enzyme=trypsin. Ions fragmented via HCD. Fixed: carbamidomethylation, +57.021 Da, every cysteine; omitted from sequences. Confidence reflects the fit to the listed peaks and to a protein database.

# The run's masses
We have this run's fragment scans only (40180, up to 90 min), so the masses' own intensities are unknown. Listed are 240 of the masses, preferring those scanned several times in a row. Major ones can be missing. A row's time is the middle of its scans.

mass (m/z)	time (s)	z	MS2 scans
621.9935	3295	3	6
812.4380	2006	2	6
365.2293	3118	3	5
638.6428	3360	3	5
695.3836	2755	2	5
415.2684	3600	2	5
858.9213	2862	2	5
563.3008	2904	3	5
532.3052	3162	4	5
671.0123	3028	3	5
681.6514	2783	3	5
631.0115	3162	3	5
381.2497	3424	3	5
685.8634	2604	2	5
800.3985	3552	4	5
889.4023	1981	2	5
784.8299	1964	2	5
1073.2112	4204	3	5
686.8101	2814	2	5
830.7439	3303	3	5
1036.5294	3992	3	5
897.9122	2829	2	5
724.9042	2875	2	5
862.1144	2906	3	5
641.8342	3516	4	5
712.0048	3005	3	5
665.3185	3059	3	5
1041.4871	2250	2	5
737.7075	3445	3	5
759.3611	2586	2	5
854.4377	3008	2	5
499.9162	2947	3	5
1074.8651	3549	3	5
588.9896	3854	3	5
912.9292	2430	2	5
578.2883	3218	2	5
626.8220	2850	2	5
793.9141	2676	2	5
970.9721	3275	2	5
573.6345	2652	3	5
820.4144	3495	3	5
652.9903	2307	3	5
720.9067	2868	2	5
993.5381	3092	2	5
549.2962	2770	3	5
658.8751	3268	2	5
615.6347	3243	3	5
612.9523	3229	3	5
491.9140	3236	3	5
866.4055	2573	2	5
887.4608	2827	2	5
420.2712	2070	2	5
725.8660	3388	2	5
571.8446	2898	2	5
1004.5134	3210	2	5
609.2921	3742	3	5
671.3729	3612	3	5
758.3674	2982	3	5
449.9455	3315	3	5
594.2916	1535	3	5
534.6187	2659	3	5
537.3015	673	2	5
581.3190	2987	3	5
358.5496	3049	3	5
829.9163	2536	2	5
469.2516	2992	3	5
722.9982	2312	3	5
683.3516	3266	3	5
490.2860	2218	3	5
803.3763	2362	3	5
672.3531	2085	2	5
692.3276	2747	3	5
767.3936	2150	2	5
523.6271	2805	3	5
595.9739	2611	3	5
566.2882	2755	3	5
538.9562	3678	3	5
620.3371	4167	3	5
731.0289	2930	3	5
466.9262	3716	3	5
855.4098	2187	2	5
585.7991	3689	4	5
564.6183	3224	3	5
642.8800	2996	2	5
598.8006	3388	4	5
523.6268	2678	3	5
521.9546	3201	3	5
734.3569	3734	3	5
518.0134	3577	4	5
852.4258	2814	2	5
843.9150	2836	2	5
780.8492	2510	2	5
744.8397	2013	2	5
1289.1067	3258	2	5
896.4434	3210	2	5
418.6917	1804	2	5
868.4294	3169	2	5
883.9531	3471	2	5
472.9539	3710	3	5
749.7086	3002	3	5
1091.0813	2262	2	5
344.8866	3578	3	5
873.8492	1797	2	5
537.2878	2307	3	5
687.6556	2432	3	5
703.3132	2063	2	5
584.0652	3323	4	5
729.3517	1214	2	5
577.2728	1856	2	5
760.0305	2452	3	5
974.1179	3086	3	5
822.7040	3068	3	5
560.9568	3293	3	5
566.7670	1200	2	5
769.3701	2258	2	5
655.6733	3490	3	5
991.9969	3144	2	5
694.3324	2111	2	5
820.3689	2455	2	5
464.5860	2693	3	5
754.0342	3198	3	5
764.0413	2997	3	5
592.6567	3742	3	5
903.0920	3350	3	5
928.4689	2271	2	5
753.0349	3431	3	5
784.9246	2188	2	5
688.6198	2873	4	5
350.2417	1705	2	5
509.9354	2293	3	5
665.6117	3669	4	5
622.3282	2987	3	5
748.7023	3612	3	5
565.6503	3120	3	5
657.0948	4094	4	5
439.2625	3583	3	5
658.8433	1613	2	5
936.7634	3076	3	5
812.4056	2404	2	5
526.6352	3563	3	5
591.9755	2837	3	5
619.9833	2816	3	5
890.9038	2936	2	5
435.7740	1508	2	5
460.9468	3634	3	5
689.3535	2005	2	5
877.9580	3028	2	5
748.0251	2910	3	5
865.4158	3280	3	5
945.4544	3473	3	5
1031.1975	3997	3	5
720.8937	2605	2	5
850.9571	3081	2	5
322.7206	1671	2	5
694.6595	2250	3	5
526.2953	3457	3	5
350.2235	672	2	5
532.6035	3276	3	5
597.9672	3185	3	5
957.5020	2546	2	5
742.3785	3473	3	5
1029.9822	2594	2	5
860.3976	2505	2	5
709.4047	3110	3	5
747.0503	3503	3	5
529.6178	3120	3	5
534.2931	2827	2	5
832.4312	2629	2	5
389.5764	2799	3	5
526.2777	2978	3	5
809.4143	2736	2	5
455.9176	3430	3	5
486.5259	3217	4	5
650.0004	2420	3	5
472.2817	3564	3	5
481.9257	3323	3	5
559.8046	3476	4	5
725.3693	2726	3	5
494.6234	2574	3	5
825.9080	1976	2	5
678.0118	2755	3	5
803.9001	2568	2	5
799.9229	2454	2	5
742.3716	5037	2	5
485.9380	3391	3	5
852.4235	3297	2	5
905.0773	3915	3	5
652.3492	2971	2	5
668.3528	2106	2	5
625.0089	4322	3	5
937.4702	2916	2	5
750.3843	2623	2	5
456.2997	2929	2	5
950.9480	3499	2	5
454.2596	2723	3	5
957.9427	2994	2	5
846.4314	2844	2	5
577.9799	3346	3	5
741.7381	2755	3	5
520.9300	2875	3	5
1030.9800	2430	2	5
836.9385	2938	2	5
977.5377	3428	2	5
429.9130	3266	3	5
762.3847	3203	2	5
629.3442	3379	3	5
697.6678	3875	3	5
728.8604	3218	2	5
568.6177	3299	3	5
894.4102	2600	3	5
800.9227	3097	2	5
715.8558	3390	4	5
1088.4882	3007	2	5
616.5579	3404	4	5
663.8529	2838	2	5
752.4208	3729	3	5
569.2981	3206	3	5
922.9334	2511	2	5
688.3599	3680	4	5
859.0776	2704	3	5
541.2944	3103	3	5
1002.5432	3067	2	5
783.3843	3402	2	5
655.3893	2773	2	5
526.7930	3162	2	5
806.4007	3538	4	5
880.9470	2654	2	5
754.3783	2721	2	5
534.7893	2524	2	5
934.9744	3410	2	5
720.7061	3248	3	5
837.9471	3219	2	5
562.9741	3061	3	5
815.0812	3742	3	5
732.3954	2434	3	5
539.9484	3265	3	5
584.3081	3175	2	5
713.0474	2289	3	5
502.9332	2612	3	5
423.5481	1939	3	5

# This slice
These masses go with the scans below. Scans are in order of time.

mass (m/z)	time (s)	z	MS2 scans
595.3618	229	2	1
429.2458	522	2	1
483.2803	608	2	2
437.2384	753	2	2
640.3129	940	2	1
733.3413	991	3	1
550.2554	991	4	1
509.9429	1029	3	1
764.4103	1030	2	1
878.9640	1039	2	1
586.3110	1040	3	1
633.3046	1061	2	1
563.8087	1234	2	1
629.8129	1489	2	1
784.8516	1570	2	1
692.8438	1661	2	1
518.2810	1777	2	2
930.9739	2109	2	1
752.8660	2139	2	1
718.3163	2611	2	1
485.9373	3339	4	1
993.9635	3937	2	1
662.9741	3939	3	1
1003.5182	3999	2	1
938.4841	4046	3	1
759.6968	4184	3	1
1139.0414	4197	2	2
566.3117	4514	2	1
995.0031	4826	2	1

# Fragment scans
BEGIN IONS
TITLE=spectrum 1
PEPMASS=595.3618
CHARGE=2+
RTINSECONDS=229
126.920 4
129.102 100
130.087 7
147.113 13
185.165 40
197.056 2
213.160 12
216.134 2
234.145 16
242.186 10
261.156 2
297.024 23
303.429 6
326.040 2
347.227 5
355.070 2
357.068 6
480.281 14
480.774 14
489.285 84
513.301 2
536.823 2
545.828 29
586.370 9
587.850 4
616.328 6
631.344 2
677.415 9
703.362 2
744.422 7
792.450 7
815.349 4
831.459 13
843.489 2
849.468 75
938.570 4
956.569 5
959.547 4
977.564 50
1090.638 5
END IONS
Match: VLKGDTTKLSK, 99%
Marked peaks: 129.102 y1-H2O, 489.285 y9²⁺, 849.468 y8, 977.564 y9, 185.165 a2, 545.828 y10²⁺, 234.145 y2, 480.281 y9-H2O²⁺, 480.774 y9-NH3²⁺, 831.459 y8-H2O, 147.113 y1, 213.160 b2, 242.186 internal LK, 677.415 y6, 130.087 y1-NH3, 792.450 y7, 956.569 b9, 347.227 y3, 1090.638 y10, 959.547 y9-H2O, 938.570 b9-H2O, 536.823 y10-H2O²⁺, 216.134 y2-H2O, 843.489 b8, 513.301 b5

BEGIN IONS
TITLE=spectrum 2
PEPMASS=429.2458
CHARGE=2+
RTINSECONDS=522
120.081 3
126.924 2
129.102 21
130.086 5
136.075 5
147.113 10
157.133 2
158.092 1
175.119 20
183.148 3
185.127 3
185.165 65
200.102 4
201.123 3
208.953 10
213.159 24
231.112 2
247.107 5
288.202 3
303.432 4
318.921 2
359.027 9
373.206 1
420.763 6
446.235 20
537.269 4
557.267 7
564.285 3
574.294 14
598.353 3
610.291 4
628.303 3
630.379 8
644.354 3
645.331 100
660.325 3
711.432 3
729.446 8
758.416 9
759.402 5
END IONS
Match: VIAQGVDR, 99%
Marked peaks: 645.331 y6, 185.165 a2, 213.159 b2, 175.119 y1, 446.235 y4, 574.294 y5, 758.416 y7, 557.267 y5-NH3, 200.102 internal AQ, 185.127 internal IA, 628.303 y6-NH3, 157.133 internal IA-CO, 158.092 y1-NH3

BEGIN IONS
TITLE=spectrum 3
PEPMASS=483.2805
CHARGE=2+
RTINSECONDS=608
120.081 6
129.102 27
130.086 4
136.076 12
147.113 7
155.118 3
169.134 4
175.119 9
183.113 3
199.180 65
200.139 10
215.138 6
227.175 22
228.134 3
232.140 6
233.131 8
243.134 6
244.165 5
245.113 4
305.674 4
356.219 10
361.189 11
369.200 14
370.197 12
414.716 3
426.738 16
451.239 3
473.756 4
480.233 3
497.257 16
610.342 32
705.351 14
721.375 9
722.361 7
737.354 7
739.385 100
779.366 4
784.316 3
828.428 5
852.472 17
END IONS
Match: IIEIQHGR, 99%
Marked peaks: 739.385 y6, 199.180 a2, 610.342 y5, 227.175 b2, 852.472 y7, 497.257 y4, 426.738 y7²⁺, 369.200 y3, 370.197 y6²⁺, 361.189 y6-H2O²⁺, 356.219 b3, 721.375 y6-H2O, 175.119 y1, 722.361 y6-NH3, 243.134 internal IE, 232.140 y2, 215.138 internal IE-CO, 305.674 y5²⁺, 480.233 y4-NH3

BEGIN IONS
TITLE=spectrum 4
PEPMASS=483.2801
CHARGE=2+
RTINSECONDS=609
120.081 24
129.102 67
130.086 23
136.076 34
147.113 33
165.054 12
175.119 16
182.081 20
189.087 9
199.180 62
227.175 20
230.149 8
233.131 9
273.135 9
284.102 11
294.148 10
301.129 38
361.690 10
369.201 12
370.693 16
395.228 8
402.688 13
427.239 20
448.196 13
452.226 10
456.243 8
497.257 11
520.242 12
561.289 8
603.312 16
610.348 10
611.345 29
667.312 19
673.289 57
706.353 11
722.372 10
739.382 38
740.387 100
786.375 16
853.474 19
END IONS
Same precursor as scan 3 and at about the same time. Recurring here: that scan's b2, y1, y3, y4, y5 and y6.
Match: IIEIQHGR, 99%
Marked peaks: 199.180 a2, 739.382 y6, 227.175 b2, 175.119 y1, 369.201 y3, 497.257 y4, 610.348 y5

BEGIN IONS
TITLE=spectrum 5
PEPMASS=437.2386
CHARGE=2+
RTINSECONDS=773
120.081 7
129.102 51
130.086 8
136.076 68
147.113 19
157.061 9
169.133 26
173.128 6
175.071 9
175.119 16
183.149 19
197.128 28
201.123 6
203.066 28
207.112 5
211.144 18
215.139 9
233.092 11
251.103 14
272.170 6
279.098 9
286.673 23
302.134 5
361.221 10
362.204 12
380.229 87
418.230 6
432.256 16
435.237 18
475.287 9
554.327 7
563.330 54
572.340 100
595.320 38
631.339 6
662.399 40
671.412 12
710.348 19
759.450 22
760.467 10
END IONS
Match: SDVPLGSAK, 99%
Marked peaks: 572.340 y6, 129.102 y1-H2O, 203.066 b2, 286.673 y6²⁺, 147.113 y1, 671.412 y7, 362.204 y4, 475.287 y5, 175.071 a2, 130.086 y1-NH3, 554.327 y6-H2O, 201.123 y2-NH3, 302.134 b3

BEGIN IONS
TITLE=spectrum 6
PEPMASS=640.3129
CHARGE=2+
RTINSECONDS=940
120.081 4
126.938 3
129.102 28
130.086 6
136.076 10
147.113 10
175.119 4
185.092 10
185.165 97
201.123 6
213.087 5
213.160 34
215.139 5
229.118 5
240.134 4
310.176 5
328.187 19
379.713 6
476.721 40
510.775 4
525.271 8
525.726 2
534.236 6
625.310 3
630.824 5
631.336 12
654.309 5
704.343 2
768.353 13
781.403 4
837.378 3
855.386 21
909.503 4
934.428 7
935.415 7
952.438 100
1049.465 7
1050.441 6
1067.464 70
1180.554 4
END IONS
Match: VIDPSNENTYK, 99%
Marked peaks: 952.438 y8, 185.165 a2, 1067.464 y9, 476.721 y8²⁺, 213.160 b2, 129.102 y1-H2O, 855.386 y7, 328.187 b3, 768.353 y6, 147.113 y1, 185.092 internal PS, 136.076 Imm-Y, 525.271 y4, 935.415 y8-NH3, 934.428 y8-H2O, 130.086 y1-NH3, 1050.441 y9-NH3, 534.236 y9²⁺, 201.123 internal ID-CO, 229.118 internal ID, 654.309 y5, 310.176 y2, 213.087 internal DP, 1180.554 y10, 837.378 y7-H2O, 525.726 y9-NH3²⁺

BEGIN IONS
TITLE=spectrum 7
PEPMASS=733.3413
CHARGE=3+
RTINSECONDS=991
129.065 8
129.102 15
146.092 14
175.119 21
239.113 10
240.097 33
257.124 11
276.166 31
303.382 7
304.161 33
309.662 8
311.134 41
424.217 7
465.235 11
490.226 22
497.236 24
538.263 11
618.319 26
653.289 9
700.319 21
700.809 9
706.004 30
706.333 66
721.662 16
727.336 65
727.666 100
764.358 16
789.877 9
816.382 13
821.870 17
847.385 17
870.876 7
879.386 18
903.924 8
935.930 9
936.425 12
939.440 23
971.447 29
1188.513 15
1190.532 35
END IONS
Match: QQALDDKYQDLM(+15.99)DKGEER, 99%
Marked peaks: 727.666 p-NH3³⁺, 727.336 p-H2O³⁺, 311.134 b3-NH3, 304.161 y2, 240.097 b2-NH3, 971.447 y16²⁺, 618.319 y5, 497.236 y8²⁺, 939.440 y16-CH4SO²⁺, 490.226 y4, 700.319 y11²⁺, 175.119 y1, 879.386 y14²⁺, 821.870 y13²⁺, 847.385 y14-CH4SO²⁺, 764.358 y12²⁺, 1188.513 b10-NH3, 816.382 y7-CH4SO, 936.425 y15²⁺ 13C, 257.124 b2, 538.263 b5-H2O, 465.235 y8-CH4SO²⁺, 239.113 b2-H2O, 789.877 y13-CH4SO²⁺, 653.289 b6-H2O, 935.930 y15²⁺, 903.924 y15-CH4SO²⁺, 309.662 y5²⁺, 870.876 y14-NH3²⁺, 424.217 b4-NH3

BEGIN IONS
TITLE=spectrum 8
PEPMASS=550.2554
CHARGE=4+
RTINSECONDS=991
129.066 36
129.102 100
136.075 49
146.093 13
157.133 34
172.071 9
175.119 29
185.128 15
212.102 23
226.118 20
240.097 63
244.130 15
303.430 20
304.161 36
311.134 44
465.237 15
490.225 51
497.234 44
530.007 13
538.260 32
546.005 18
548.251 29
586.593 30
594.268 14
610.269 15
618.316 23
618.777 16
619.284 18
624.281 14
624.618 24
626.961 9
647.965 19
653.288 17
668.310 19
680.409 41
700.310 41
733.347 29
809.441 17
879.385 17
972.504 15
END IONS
Same neutral mass as scan 7, in a different charge state and at about the same time. Recurring here: scan 7's y1, y2, y4, y5, y8²⁺, y11²⁺ and y14²⁺.
Match: QQALDDKYQDLM(+15.99)DKGEER, 99%
Marked peaks: 240.097 b2-NH3, 490.225 y4, 136.075 Imm-Y, 311.134 b3-NH3, 497.234 y8²⁺, 700.310 y11²⁺, 304.161 y2, 157.133 internal AL-CO, 538.260 b5-H2O, 586.593 y14³⁺, 548.251 y13³⁺, 175.119 y1, 733.347 y6, 624.618 y15³⁺ 13C, 618.316 y5, 668.310 y11-CH4SO²⁺, 647.965 y16³⁺, 619.284 y10²⁺ 13C, 546.005 p-NH3⁴⁺, 653.288 b6-H2O, 879.385 y14²⁺, 618.777 y10²⁺, 244.130 internal DK, 185.128 internal AL, 465.237 y8-CH4SO²⁺, 610.269 y10-NH3²⁺, 594.268 b10-H2O²⁺, 624.281 y15³⁺

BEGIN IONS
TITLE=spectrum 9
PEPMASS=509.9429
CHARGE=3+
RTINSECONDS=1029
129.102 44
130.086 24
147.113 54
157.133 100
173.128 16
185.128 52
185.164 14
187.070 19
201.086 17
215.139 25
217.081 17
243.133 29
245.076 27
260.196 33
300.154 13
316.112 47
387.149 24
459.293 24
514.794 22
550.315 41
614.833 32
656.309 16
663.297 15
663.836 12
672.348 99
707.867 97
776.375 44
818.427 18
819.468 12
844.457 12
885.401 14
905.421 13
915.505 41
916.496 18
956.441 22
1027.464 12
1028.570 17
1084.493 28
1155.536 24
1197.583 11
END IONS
Match: IADEAIANRDAQLK, 50%; alternatively IADEAIANRDAQIK, 50%
Marked peaks (first sequence): 157.133 a2, 672.348 y12²⁺, 707.867 y13²⁺, 147.113 y1, 185.128 b2, 316.112 internal ADE, 129.102 y1-H2O, 915.505 y8, 550.315 y10²⁺, 260.196 y2, 614.833 y11²⁺, 245.076 internal DE, 387.149 internal ADEA, 459.293 y4, 130.086 y1-NH3, 514.794 y9²⁺, 187.070 internal AD, 1028.570 y9, 201.086 internal EA, 217.081 internal DE-CO, 300.154 b3, 844.457 y7, 663.836 y12-NH3²⁺

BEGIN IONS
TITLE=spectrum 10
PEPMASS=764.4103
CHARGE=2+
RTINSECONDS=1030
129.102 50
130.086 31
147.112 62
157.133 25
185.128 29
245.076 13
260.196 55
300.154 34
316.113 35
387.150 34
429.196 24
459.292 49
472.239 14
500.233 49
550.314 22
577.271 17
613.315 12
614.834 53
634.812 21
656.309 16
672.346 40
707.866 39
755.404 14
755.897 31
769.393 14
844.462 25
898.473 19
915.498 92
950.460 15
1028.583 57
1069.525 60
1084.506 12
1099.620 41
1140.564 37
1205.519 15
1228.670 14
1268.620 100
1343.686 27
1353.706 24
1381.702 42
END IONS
Match: IADEAIANRDAQLK, 50%; alternatively IADEAIANRDAQIK, 50%
Marked peaks (first sequence): 1268.620 b12, 915.498 y8, 147.112 y1, 1069.525 b10, 1028.583 y9, 260.196 y2, 614.834 y11²⁺, 129.102 y1-H2O, 500.233 b5, 459.292 y4, 1381.702 b13, 1099.620 y10, 672.346 y12²⁺, 707.866 y13²⁺, 1140.564 b11, 316.113 internal ADE, 387.150 internal ADEA, 300.154 b3, 755.897 p-NH3²⁺, 130.086 y1-NH3, 185.128 b2, 1343.686 y12, 157.133 a2, 844.462 y7, 1353.706 a13, 429.196 b4, 550.314 y10²⁺, 634.812 b12²⁺, 898.473 y8-NH3, 755.404 p-H2O²⁺, 1228.670 y11, 472.239 a5, 245.076 internal DE, 613.315 b6

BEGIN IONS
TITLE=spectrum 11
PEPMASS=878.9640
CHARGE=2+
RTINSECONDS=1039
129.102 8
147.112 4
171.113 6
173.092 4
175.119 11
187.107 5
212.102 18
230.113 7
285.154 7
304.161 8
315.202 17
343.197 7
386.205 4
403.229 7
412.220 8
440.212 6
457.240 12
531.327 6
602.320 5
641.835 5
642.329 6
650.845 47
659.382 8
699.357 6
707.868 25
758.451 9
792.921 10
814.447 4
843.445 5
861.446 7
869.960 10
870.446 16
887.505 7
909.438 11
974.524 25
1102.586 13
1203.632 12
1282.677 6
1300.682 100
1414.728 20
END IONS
Match: ATGLNPTQSEVQKVER, 99%
Marked peaks: 1300.682 y11, 650.845 y11²⁺, 974.524 y8, 707.868 y12²⁺, 1414.728 y12, 212.102 b3-H2O, 315.202 a4, 1102.586 y9, 457.240 b5, 1203.632 y10, 175.119 y1, 792.921 y14²⁺, 869.960 p-H2O²⁺, 758.451 y6, 304.161 y2, 659.382 y5, 285.154 internal GLN, 343.197 b4, 403.229 y3, 230.113 b3, 1282.677 y11-H2O, 440.212 b5-NH3, 699.357 y12-NH3²⁺, 531.327 y4, 171.113 internal GL, 642.329 y11-NH3²⁺, 641.835 y11-H2O²⁺, 843.445 y15²⁺, 602.320 y10²⁺, 386.205 y3-NH3, 173.092 b2

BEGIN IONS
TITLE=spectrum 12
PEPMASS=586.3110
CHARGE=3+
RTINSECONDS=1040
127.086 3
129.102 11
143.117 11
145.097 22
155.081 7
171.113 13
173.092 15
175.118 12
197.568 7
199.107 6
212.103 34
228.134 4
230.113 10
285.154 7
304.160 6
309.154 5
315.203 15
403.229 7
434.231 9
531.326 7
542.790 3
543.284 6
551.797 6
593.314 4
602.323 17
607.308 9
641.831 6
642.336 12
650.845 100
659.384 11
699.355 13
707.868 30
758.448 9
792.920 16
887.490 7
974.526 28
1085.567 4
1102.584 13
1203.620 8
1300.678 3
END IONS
The same neutral mass as scan 11, at another charge and at about the same time. Shared peaks include scan 11's y8, y9, y10, y10²⁺, y11, y11²⁺, y12²⁺ and y14²⁺.
Match: ATGLNPTQSEVQKVER, 99%
Marked peaks: 650.845 y11²⁺, 212.103 b3-H2O, 707.868 y12²⁺, 974.526 y8, 145.097 a2, 602.323 y10²⁺, 792.920 y14²⁺, 173.092 b2, 1102.584 y9, 699.355 y12-NH3²⁺, 171.113 internal GL, 642.336 y11-NH3²⁺, 175.118 y1, 659.384 y5, 143.117 internal GL-CO, 230.113 b3, 758.448 y6, 1203.620 y10, 887.490 y7, 155.081 b2-H2O, 531.326 y4, 403.229 y3, 285.154 internal GLN, 551.797 y9²⁺, 543.284 y9-NH3²⁺, 641.831 y11-H2O²⁺, 304.160 y2, 199.107 internal PT, 593.314 y10-H2O²⁺, 1085.567 y9-NH3, 228.134 internal LN, 1300.678 y11, 542.790 y9-H2O²⁺

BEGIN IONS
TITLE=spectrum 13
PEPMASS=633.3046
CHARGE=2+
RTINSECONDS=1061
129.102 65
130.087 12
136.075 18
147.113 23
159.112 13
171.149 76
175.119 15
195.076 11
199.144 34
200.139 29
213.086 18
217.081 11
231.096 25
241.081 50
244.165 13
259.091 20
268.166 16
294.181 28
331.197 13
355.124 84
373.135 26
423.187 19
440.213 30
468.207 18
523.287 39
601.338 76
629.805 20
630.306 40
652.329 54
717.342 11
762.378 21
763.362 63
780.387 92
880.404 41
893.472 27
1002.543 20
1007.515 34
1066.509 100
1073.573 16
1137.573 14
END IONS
Match: EENIQETQFK, 99%
Marked peaks: 780.387 y6, 355.124 b3-H2O, 129.102 y1-H2O, 763.362 y6-NH3, 652.329 y5, 241.081 b2-H2O, 523.287 y4, 1007.515 y8, 294.181 y2, 893.472 y7, 373.135 b3, 231.096 a2, 147.113 y1, 762.378 y6-H2O, 259.091 b2, 468.207 b4-H2O, 130.087 y1-NH3

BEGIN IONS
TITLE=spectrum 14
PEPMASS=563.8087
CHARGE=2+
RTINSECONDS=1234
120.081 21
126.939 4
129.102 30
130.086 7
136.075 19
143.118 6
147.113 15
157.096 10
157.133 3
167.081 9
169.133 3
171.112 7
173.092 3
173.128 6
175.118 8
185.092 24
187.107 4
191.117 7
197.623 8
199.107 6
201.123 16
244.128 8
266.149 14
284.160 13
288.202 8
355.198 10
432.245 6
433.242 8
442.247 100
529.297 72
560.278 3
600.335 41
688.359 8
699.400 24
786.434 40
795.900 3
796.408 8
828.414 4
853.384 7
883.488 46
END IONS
Match: SGVPSVAPPSTK, 99%
Marked peaks: 442.247 y9²⁺, 529.297 y5, 883.488 y9, 600.335 y6, 786.434 y8, 129.102 y1-H2O, 699.400 y7, 185.092 internal PS, 147.113 y1, 266.149 internal APP, 284.160 internal VPS, 355.198 internal PSVA, 157.096 internal GV, 167.081 internal PS-H2O, 244.128 b3, 433.242 y9-H2O²⁺, 171.112 internal VA, 130.086 y1-NH3, 143.118 internal VA-CO, 432.245 y4, 187.107 internal SV

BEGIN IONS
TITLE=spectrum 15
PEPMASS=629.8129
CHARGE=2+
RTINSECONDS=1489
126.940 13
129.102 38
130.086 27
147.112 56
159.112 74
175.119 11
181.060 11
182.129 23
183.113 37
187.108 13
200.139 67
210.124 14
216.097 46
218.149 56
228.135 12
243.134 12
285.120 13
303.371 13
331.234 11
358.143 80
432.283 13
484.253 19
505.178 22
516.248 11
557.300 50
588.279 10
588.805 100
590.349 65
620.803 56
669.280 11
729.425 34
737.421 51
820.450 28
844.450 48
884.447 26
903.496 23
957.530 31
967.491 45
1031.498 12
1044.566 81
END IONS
Match: QVM(+15.99)M(+15.99)FSATLAK, 99%
Marked peaks: 358.143 b3-NH3, 200.139 a2, 590.349 y6, 620.803 p-H2O²⁺, 218.149 y2, 147.112 y1, 737.421 y7, 967.491 y9-CH4SO, 129.102 y1-H2O, 130.086 y1-NH3, 884.447 y8, 505.178 b4-NH3, 484.253 y9-CH4SO²⁺, 210.124 b2-H2O, 432.283 y4, 1031.498 y9, 228.135 b2, 516.248 y9²⁺, 331.234 y3, 669.280 b5
Further peaks fit a co-eluting peptide: SQSIDTPGVISR (2+), giving 175.119 y1, 216.097 b2, 729.425 y7, 844.450 y8, 957.530 y9, 1044.566 y10

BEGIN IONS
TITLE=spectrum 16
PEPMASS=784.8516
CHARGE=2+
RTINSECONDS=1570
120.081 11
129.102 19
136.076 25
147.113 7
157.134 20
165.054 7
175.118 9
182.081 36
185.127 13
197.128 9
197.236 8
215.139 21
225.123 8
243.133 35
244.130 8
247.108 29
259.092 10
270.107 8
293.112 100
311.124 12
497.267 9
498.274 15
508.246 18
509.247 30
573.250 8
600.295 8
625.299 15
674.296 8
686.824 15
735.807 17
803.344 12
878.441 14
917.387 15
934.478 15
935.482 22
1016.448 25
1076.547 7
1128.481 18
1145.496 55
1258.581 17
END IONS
Match: GTEEEKENVEIEY, 99%
Marked peaks: 293.112 y2-H2O, 1145.496 b10, 182.081 y1, 243.133 internal EI, 1016.448 b9, 136.076 Imm-Y, 215.139 internal EI-CO, 1128.481 b10-NH3, 1258.581 b11, 917.387 b8, 803.344 b7, 311.124 y2, 259.092 internal EE, 270.107 b3-H2O, 674.296 b6, 573.250 b10²⁺, 225.123 internal EI-H2O

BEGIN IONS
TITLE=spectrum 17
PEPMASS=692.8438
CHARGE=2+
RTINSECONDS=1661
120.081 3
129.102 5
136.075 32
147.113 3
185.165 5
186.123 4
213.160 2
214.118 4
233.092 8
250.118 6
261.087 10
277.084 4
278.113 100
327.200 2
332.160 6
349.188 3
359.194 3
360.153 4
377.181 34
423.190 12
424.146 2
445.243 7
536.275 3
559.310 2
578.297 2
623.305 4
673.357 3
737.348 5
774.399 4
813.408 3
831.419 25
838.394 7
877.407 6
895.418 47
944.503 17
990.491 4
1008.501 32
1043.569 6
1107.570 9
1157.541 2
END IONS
Match: YNVLGTNSIM(+15.99)EK, 99%
Marked peaks: 278.113 b2, 895.418 y8, 377.181 b3, 1008.501 y9, 136.075 Imm-Y, 831.419 y8-CH4SO, 944.503 y9-CH4SO, 423.190 y3, 261.087 b2-NH3, 1107.570 y10, 838.394 y7, 877.407 y8-H2O, 1043.569 y10-CH4SO, 250.118 a2, 737.348 y6, 185.165 internal VL-CO, 129.102 y1-H2O, 214.118 internal NV, 623.305 y5, 990.491 y9-H2O, 277.084 internal M(+15.99)E, 186.123 internal NV-CO, 360.153 b3-NH3, 774.399 y7-CH4SO, 147.113 y1, 359.194 y3-CH4SO, 536.275 y4, 349.188 a3, 327.200 internal NVL, 213.160 internal VL, 559.310 y5-CH4SO

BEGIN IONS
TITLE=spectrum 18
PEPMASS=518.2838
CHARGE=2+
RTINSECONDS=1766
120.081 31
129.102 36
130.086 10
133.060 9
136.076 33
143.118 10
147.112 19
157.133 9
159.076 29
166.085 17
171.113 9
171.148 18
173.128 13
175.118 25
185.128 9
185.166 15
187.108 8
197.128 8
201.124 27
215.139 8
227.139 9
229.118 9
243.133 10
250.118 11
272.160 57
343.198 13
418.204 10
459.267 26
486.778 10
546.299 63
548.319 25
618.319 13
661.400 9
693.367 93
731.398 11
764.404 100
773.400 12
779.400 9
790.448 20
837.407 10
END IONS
Match: TGLAFSGGGIR, 50%; alternatively TGIAFSGGGIR, 50%
Marked peaks (first sequence): 764.404 y8, 693.367 y7, 546.299 y6, 272.160 b3, 120.081 Imm-F, 159.076 b2, 459.267 y5, 175.118 y1, 343.198 b4, 143.118 internal GL-CO, 171.113 internal GL, 185.128 internal LA, 157.133 internal LA-CO

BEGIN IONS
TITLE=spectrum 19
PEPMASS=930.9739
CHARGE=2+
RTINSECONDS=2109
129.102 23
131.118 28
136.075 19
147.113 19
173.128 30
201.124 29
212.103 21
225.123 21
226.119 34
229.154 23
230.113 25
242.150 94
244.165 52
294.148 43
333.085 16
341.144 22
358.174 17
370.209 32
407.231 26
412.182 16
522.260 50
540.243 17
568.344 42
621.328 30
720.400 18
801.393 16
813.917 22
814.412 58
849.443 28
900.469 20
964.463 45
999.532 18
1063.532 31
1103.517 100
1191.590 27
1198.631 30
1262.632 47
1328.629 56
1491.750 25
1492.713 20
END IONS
Match: LQQTQAQVDEVVDIM(+15.99)K, 99%
Marked peaks: 242.150 b2, 522.260 y4, 1262.632 y11, 964.463 y8, 294.148 y2, 370.209 b3, 1063.532 y9, 1198.631 y11-CH4SO, 621.328 y5, 849.443 y7, 1191.590 y10, 407.231 y3, 1491.750 y13, 230.113 internal QT, 129.102 y1-H2O, 225.123 b2-NH3, 212.103 internal QT-H2O, 900.469 y8-CH4SO, 147.113 y1, 720.400 y6, 999.532 y9-CH4SO, 358.174 internal QQT, 801.393 y14-H2O²⁺

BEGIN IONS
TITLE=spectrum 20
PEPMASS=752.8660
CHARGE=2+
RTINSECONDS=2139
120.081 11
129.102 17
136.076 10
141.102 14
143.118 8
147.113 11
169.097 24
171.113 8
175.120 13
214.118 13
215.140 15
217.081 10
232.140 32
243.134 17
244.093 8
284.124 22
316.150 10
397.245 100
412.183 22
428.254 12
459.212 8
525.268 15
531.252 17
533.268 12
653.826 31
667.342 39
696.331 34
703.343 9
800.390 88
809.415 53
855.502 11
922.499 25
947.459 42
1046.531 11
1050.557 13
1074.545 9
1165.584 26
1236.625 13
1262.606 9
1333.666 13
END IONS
Match: LESEVFPATPSN(+0.98)GR, 95%
Marked peaks: 800.390 y8, 947.459 y9, 696.331 y13²⁺, 232.140 y2, 531.252 y5, 243.134 b2, 215.140 a2, 175.120 y1, 120.081 Imm-F, 1046.531 y10, 316.150 internal SEV, 1262.606 y12, 703.343 y7, 459.212 b4

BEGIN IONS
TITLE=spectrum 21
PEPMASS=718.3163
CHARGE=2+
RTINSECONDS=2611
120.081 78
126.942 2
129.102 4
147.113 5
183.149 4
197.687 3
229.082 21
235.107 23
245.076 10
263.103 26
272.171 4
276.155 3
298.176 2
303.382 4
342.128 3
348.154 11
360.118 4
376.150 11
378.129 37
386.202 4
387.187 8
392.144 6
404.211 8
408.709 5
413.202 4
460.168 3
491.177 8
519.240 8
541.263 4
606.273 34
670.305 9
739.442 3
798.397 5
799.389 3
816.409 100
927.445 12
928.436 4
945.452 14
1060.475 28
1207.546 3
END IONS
Match: (+42.01)-ADFDEPISDQEK, 99%
Marked peaks: 816.409 y7, 120.081 Imm-F, 378.129 internal DFD, 606.273 y5, 1060.475 y9, 263.103 internal DF, 235.107 internal DF-CO, 229.082 b2, 945.452 y8, 927.445 y8-H2O, 348.154 a3, 376.150 b3, 245.076 internal DE, 670.305 internal PISDQE, 519.240 y4, 491.177 b4, 404.211 y3, 387.187 y3-NH3, 392.144 internal FDE, 147.113 y1, 408.709 y7²⁺, 798.397 y7-H2O, 386.202 y3-H2O, 129.102 y1-H2O, 413.202 internal PISD, 541.263 internal PISDQ, 460.168 internal SDQE, 276.155 y2, 1207.546 y10, 799.389 y7-NH3, 342.128 internal DEP, 298.176 internal PIS

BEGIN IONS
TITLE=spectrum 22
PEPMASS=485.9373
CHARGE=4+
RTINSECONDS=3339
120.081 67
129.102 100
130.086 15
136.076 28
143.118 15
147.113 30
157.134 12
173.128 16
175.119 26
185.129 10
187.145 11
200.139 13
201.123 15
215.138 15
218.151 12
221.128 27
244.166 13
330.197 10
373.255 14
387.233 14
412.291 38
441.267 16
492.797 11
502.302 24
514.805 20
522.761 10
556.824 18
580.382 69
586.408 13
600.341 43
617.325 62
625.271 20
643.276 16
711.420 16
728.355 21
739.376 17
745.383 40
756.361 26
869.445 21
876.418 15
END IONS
Match: not identified

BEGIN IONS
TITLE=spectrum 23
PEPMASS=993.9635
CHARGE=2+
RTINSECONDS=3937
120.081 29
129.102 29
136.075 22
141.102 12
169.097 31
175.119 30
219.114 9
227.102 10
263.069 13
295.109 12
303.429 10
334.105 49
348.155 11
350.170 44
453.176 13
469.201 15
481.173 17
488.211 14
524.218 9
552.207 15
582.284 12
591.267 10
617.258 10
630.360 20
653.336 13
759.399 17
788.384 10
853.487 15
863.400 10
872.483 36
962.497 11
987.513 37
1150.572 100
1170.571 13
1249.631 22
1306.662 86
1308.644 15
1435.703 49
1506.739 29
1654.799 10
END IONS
Match: ADM(+15.99)FAEGVYDLENEIVR, 99%
Marked peaks: 1150.572 y9, 1306.662 y11, 334.105 b3, 1435.703 y12, 987.513 y8, 872.483 y7, 175.119 y1, 1506.739 y13, 120.081 Imm-F, 1249.631 y10, 136.075 Imm-Y, 630.360 y5, 481.173 b4, 759.399 y6, 552.207 b5, 488.211 b5-CH4SO, 453.176 a4, 263.069 internal DM(+15.99), 295.109 internal M(+15.99)F, 348.155 internal FAE, 617.258 b6-CH4SO, 219.114 internal FA, 524.218 a5

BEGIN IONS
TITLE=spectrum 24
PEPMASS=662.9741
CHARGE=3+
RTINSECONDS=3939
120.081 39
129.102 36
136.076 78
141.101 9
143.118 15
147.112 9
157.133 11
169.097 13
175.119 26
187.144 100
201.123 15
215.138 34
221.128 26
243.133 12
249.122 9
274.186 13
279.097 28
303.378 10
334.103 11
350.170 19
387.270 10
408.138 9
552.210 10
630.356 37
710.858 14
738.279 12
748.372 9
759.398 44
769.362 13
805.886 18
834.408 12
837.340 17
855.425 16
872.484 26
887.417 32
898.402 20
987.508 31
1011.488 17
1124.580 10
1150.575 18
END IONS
The same neutral mass as scan 23, in a different charge state and at about the same time. The peaks in common include that scan's b3, b5, y1, y5, y6, y7, y8 and y9.
Match: ADM(+15.99)FAEGVYDLENEIVR, 99%
Marked peaks: 136.076 Imm-Y, 759.398 y6, 120.081 Imm-F, 630.356 y5, 987.508 y8, 279.097 internal YD, 175.119 y1, 872.484 y7, 1150.575 y9, 837.340 b8, 274.186 y2, 738.279 b7, 243.133 internal LE, 334.103 b3, 387.270 y3, 552.210 b5
Further peaks fit a co-eluting peptide: TLYDELELIEGM(+15.99)KFDR (3+), giving 215.138 b2, 769.362 y6, 898.402 y7, 1011.488 y8, 1124.580 y9

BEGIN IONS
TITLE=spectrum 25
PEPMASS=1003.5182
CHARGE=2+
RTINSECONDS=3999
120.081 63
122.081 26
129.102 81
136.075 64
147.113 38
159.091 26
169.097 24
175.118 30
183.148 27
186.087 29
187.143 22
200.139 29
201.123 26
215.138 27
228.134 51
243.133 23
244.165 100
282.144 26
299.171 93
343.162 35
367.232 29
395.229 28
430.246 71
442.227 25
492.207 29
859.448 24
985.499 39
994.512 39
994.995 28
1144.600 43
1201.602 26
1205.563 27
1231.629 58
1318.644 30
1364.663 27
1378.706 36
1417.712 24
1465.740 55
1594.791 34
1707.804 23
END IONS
Match: QGILESFSGTETNVIWPK, 99%
Marked peaks: 244.165 y2, 299.171 b3, 129.102 y1-H2O, 430.246 y3, 120.081 Imm-F, 1231.629 y11, 1465.740 y13, 1144.600 y10, 994.512 p-H2O²⁺, 147.113 y1, 1378.706 y12, 1594.791 y14, 186.087 b2, 395.229 b4-NH3, 994.995 p-NH3²⁺, 215.138 internal LE-CO, 282.144 b3-NH3, 159.091 Imm-W, 243.133 internal LE

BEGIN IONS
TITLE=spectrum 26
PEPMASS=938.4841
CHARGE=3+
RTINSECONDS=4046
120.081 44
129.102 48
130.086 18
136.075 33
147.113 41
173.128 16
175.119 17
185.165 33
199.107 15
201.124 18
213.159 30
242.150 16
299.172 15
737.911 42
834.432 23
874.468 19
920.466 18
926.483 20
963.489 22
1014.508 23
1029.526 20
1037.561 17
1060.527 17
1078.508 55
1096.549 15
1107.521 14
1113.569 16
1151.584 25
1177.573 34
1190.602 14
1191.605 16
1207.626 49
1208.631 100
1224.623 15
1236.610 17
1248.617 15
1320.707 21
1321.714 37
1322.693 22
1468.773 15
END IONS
Match: VLQGLEDPEKVLDQAVDEM(+15.99)QADLIK with an M+1 precursor, 90%
Marked peaks: 1208.631 b11, 1078.508 y9, 129.102 y1-H2O, 147.113 y1, 1321.714 b12, 1177.573 y10, 185.165 a2, 213.159 b2, 834.432 y7, 1014.508 y9-CH4SO, 963.489 y8, 1029.526 y18²⁺, 130.086 y1-NH3, 1236.610 y22²⁺, 1191.605 b11-NH3, 242.150 internal LQ, 1113.569 y10-CH4SO, 299.172 internal LQG, 1248.617 y11

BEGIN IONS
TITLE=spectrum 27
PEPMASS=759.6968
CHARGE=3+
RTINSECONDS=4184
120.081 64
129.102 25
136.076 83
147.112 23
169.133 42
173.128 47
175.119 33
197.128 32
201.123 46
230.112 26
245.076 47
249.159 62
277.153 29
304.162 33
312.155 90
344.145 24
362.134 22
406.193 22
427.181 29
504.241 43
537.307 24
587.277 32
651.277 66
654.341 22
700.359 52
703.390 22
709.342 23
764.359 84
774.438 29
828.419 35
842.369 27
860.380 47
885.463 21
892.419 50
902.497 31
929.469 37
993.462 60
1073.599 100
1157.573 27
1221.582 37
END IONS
Match: LYDTYGFPVDLTQLM(+15.99)AEER, 99%
Marked peaks: 312.155 internal PVD, 764.359 y6, 136.076 Imm-Y, 651.277 y5, 120.081 Imm-F, 249.159 a2, 993.462 y8, 700.359 y6-CH4SO, 892.419 y7, 860.380 b7, 504.241 y4, 169.133 internal PV-CO, 1221.582 y10, 929.469 y8-CH4SO, 828.419 y7-CH4SO, 175.119 y1, 304.162 y2, 197.128 internal PV, 587.277 y5-CH4SO, 277.153 b2, 1157.573 y10-CH4SO, 842.369 b7-H2O, 230.112 internal TQ, 654.341 internal PVDLTQ

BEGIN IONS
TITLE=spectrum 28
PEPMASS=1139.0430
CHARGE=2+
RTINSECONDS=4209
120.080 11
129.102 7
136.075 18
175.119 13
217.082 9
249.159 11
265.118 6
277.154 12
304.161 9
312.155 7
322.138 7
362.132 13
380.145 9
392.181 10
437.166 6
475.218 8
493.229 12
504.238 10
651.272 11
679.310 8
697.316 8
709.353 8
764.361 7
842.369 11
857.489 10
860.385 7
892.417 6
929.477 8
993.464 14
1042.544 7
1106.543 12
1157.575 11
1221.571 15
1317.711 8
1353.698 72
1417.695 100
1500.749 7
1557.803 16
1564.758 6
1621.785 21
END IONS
The same neutral mass as scan 27, in a different charge state and at about the same time. The peaks in common include that scan's y1, y2, y4, y5, y6, y7, y8 and y10.
Match: LYDTYGFPVDLTQLM(+15.99)AEER, 99%
Marked peaks: 1417.695 y12, 1353.698 y12-CH4SO, 1621.785 y14, 136.075 Imm-Y, 1221.571 y10, 993.464 y8, 175.119 y1, 362.132 internal YDT-H2O, 1106.543 y9, 493.229 b4, 277.154 b2, 120.080 Imm-F, 842.369 b7-H2O, 651.272 y5, 249.159 a2, 1157.575 y10-CH4SO, 504.238 y4, 392.181 b3, 304.161 y2, 380.145 internal YDT, 217.082 internal DT, 475.218 b4-H2O, 709.353 y12²⁺, 1042.544 y9-CH4SO, 322.138 internal TYG, 860.385 b7, 764.361 y6, 312.155 internal PVD, 437.166 internal DTYG, 265.118 internal TY, 1564.758 y13, 892.417 y7

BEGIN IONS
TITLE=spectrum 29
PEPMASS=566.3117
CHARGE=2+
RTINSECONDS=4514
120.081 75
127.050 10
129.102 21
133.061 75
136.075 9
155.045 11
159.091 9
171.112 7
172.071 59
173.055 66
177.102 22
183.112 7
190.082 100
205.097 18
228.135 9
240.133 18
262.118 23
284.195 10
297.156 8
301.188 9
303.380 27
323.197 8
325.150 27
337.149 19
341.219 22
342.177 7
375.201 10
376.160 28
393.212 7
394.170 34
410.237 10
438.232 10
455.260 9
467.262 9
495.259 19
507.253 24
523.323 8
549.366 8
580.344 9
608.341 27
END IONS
Match: GNLGLGLIGFGN, 99%
Marked peaks: 190.082 y2, 120.081 Imm-F, 133.061 y1, 173.055 y2-NH3, 172.071 b2, 394.170 y4, 376.160 y4-H2O, 608.341 b7-NH3, 325.150 b4-NH3, 507.253 y5, 262.118 internal GFG, 177.102 internal GF-CO, 341.219 internal LGLG, 495.259 b6-NH3, 337.149 y3, 205.097 internal GF, 155.045 b2-NH3, 438.232 b5-NH3, 284.195 internal LGL, 375.201 internal IGFG, 228.135 internal NL, 455.260 b5, 342.177 b4, 171.112 internal LG

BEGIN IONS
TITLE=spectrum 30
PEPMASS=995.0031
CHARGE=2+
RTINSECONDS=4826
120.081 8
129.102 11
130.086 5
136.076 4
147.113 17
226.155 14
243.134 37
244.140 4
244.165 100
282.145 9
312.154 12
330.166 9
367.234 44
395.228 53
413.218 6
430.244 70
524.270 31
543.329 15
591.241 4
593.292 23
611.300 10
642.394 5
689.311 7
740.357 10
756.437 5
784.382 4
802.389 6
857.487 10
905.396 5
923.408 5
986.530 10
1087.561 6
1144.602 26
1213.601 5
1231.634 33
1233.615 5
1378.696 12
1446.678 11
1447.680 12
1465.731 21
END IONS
Against scan 25, the neutral mass is about 17.03 Da lighter. The peaks in common include scan 25's y1, y2, y3, y10, y11, y12 and y13. Shifted by that mass: that scan's b3 to 282.145.
Match: (-17.03)-QGILESFSGTETNVIWPK, 99%
Marked peaks: 244.165 y2, 430.244 y3, 395.228 b4, 367.234 a4, 243.134 internal LE, 1231.634 y11, 524.270 b5, 1144.602 y10, 593.292 b6-H2O, 1465.731 y13, 147.113 y1, 543.329 y4, 226.155 y2-H2O, 1378.696 y12, 1447.680 b14 13C, 312.154 internal LES-H2O, 129.102 y1-H2O, 1446.678 b14, 611.300 b6, 857.487 y7, 986.530 y8, 740.357 b7-H2O, 330.166 internal LES, 282.145 b3, 120.081 Imm-F, 413.218 y3-NH3, 130.086 y1-NH3, 756.437 y6, 642.394 y5

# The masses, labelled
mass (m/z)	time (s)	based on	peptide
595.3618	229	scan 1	VLKGDTTKLSK
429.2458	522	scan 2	VIAQGVDR
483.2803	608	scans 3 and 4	IIEIQHGR
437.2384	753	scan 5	SDVPLGSAK
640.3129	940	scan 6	VIDPSNENTYK
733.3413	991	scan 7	QQALDDKYQDLM(+15.99)DKGEER
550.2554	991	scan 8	QQALDDKYQDLM(+15.99)DKGEER
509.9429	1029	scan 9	IADEAIANRDAQLK (I or L uncertain)
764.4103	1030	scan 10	IADEAIANRDAQLK (I or L uncertain)
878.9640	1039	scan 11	ATGLNPTQSEVQKVER
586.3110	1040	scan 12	ATGLNPTQSEVQKVER
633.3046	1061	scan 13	EENIQETQFK
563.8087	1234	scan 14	SGVPSVAPPSTK
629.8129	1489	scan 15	QVM(+15.99)M(+15.99)FSATLAK
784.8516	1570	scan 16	GTEEEKENVEIEY
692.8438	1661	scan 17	YNVLGTNSIM(+15.99)EK
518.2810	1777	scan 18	TGLAFSGGGIR (I or L uncertain)
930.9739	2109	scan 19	LQQTQAQVDEVVDIM(+15.99)K
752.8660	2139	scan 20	LESEVFPATPSN(+0.98)GR
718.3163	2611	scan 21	(+42.01)-ADFDEPISDQEK
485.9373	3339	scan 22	unknown
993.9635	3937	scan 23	ADM(+15.99)FAEGVYDLENEIVR
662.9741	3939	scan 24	ADM(+15.99)FAEGVYDLENEIVR
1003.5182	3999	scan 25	QGILESFSGTETNVIWPK
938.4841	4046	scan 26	VLQGLEDPEKVLDQAVDEM(+15.99)QADLIK with an M+1 precursor
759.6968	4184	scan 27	LYDTYGFPVDLTQLM(+15.99)AEER
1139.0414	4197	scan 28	LYDTYGFPVDLTQLM(+15.99)AEER
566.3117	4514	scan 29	GNLGLGLIGFGN
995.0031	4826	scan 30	(-17.03)-QGILESFSGTETNVIWPK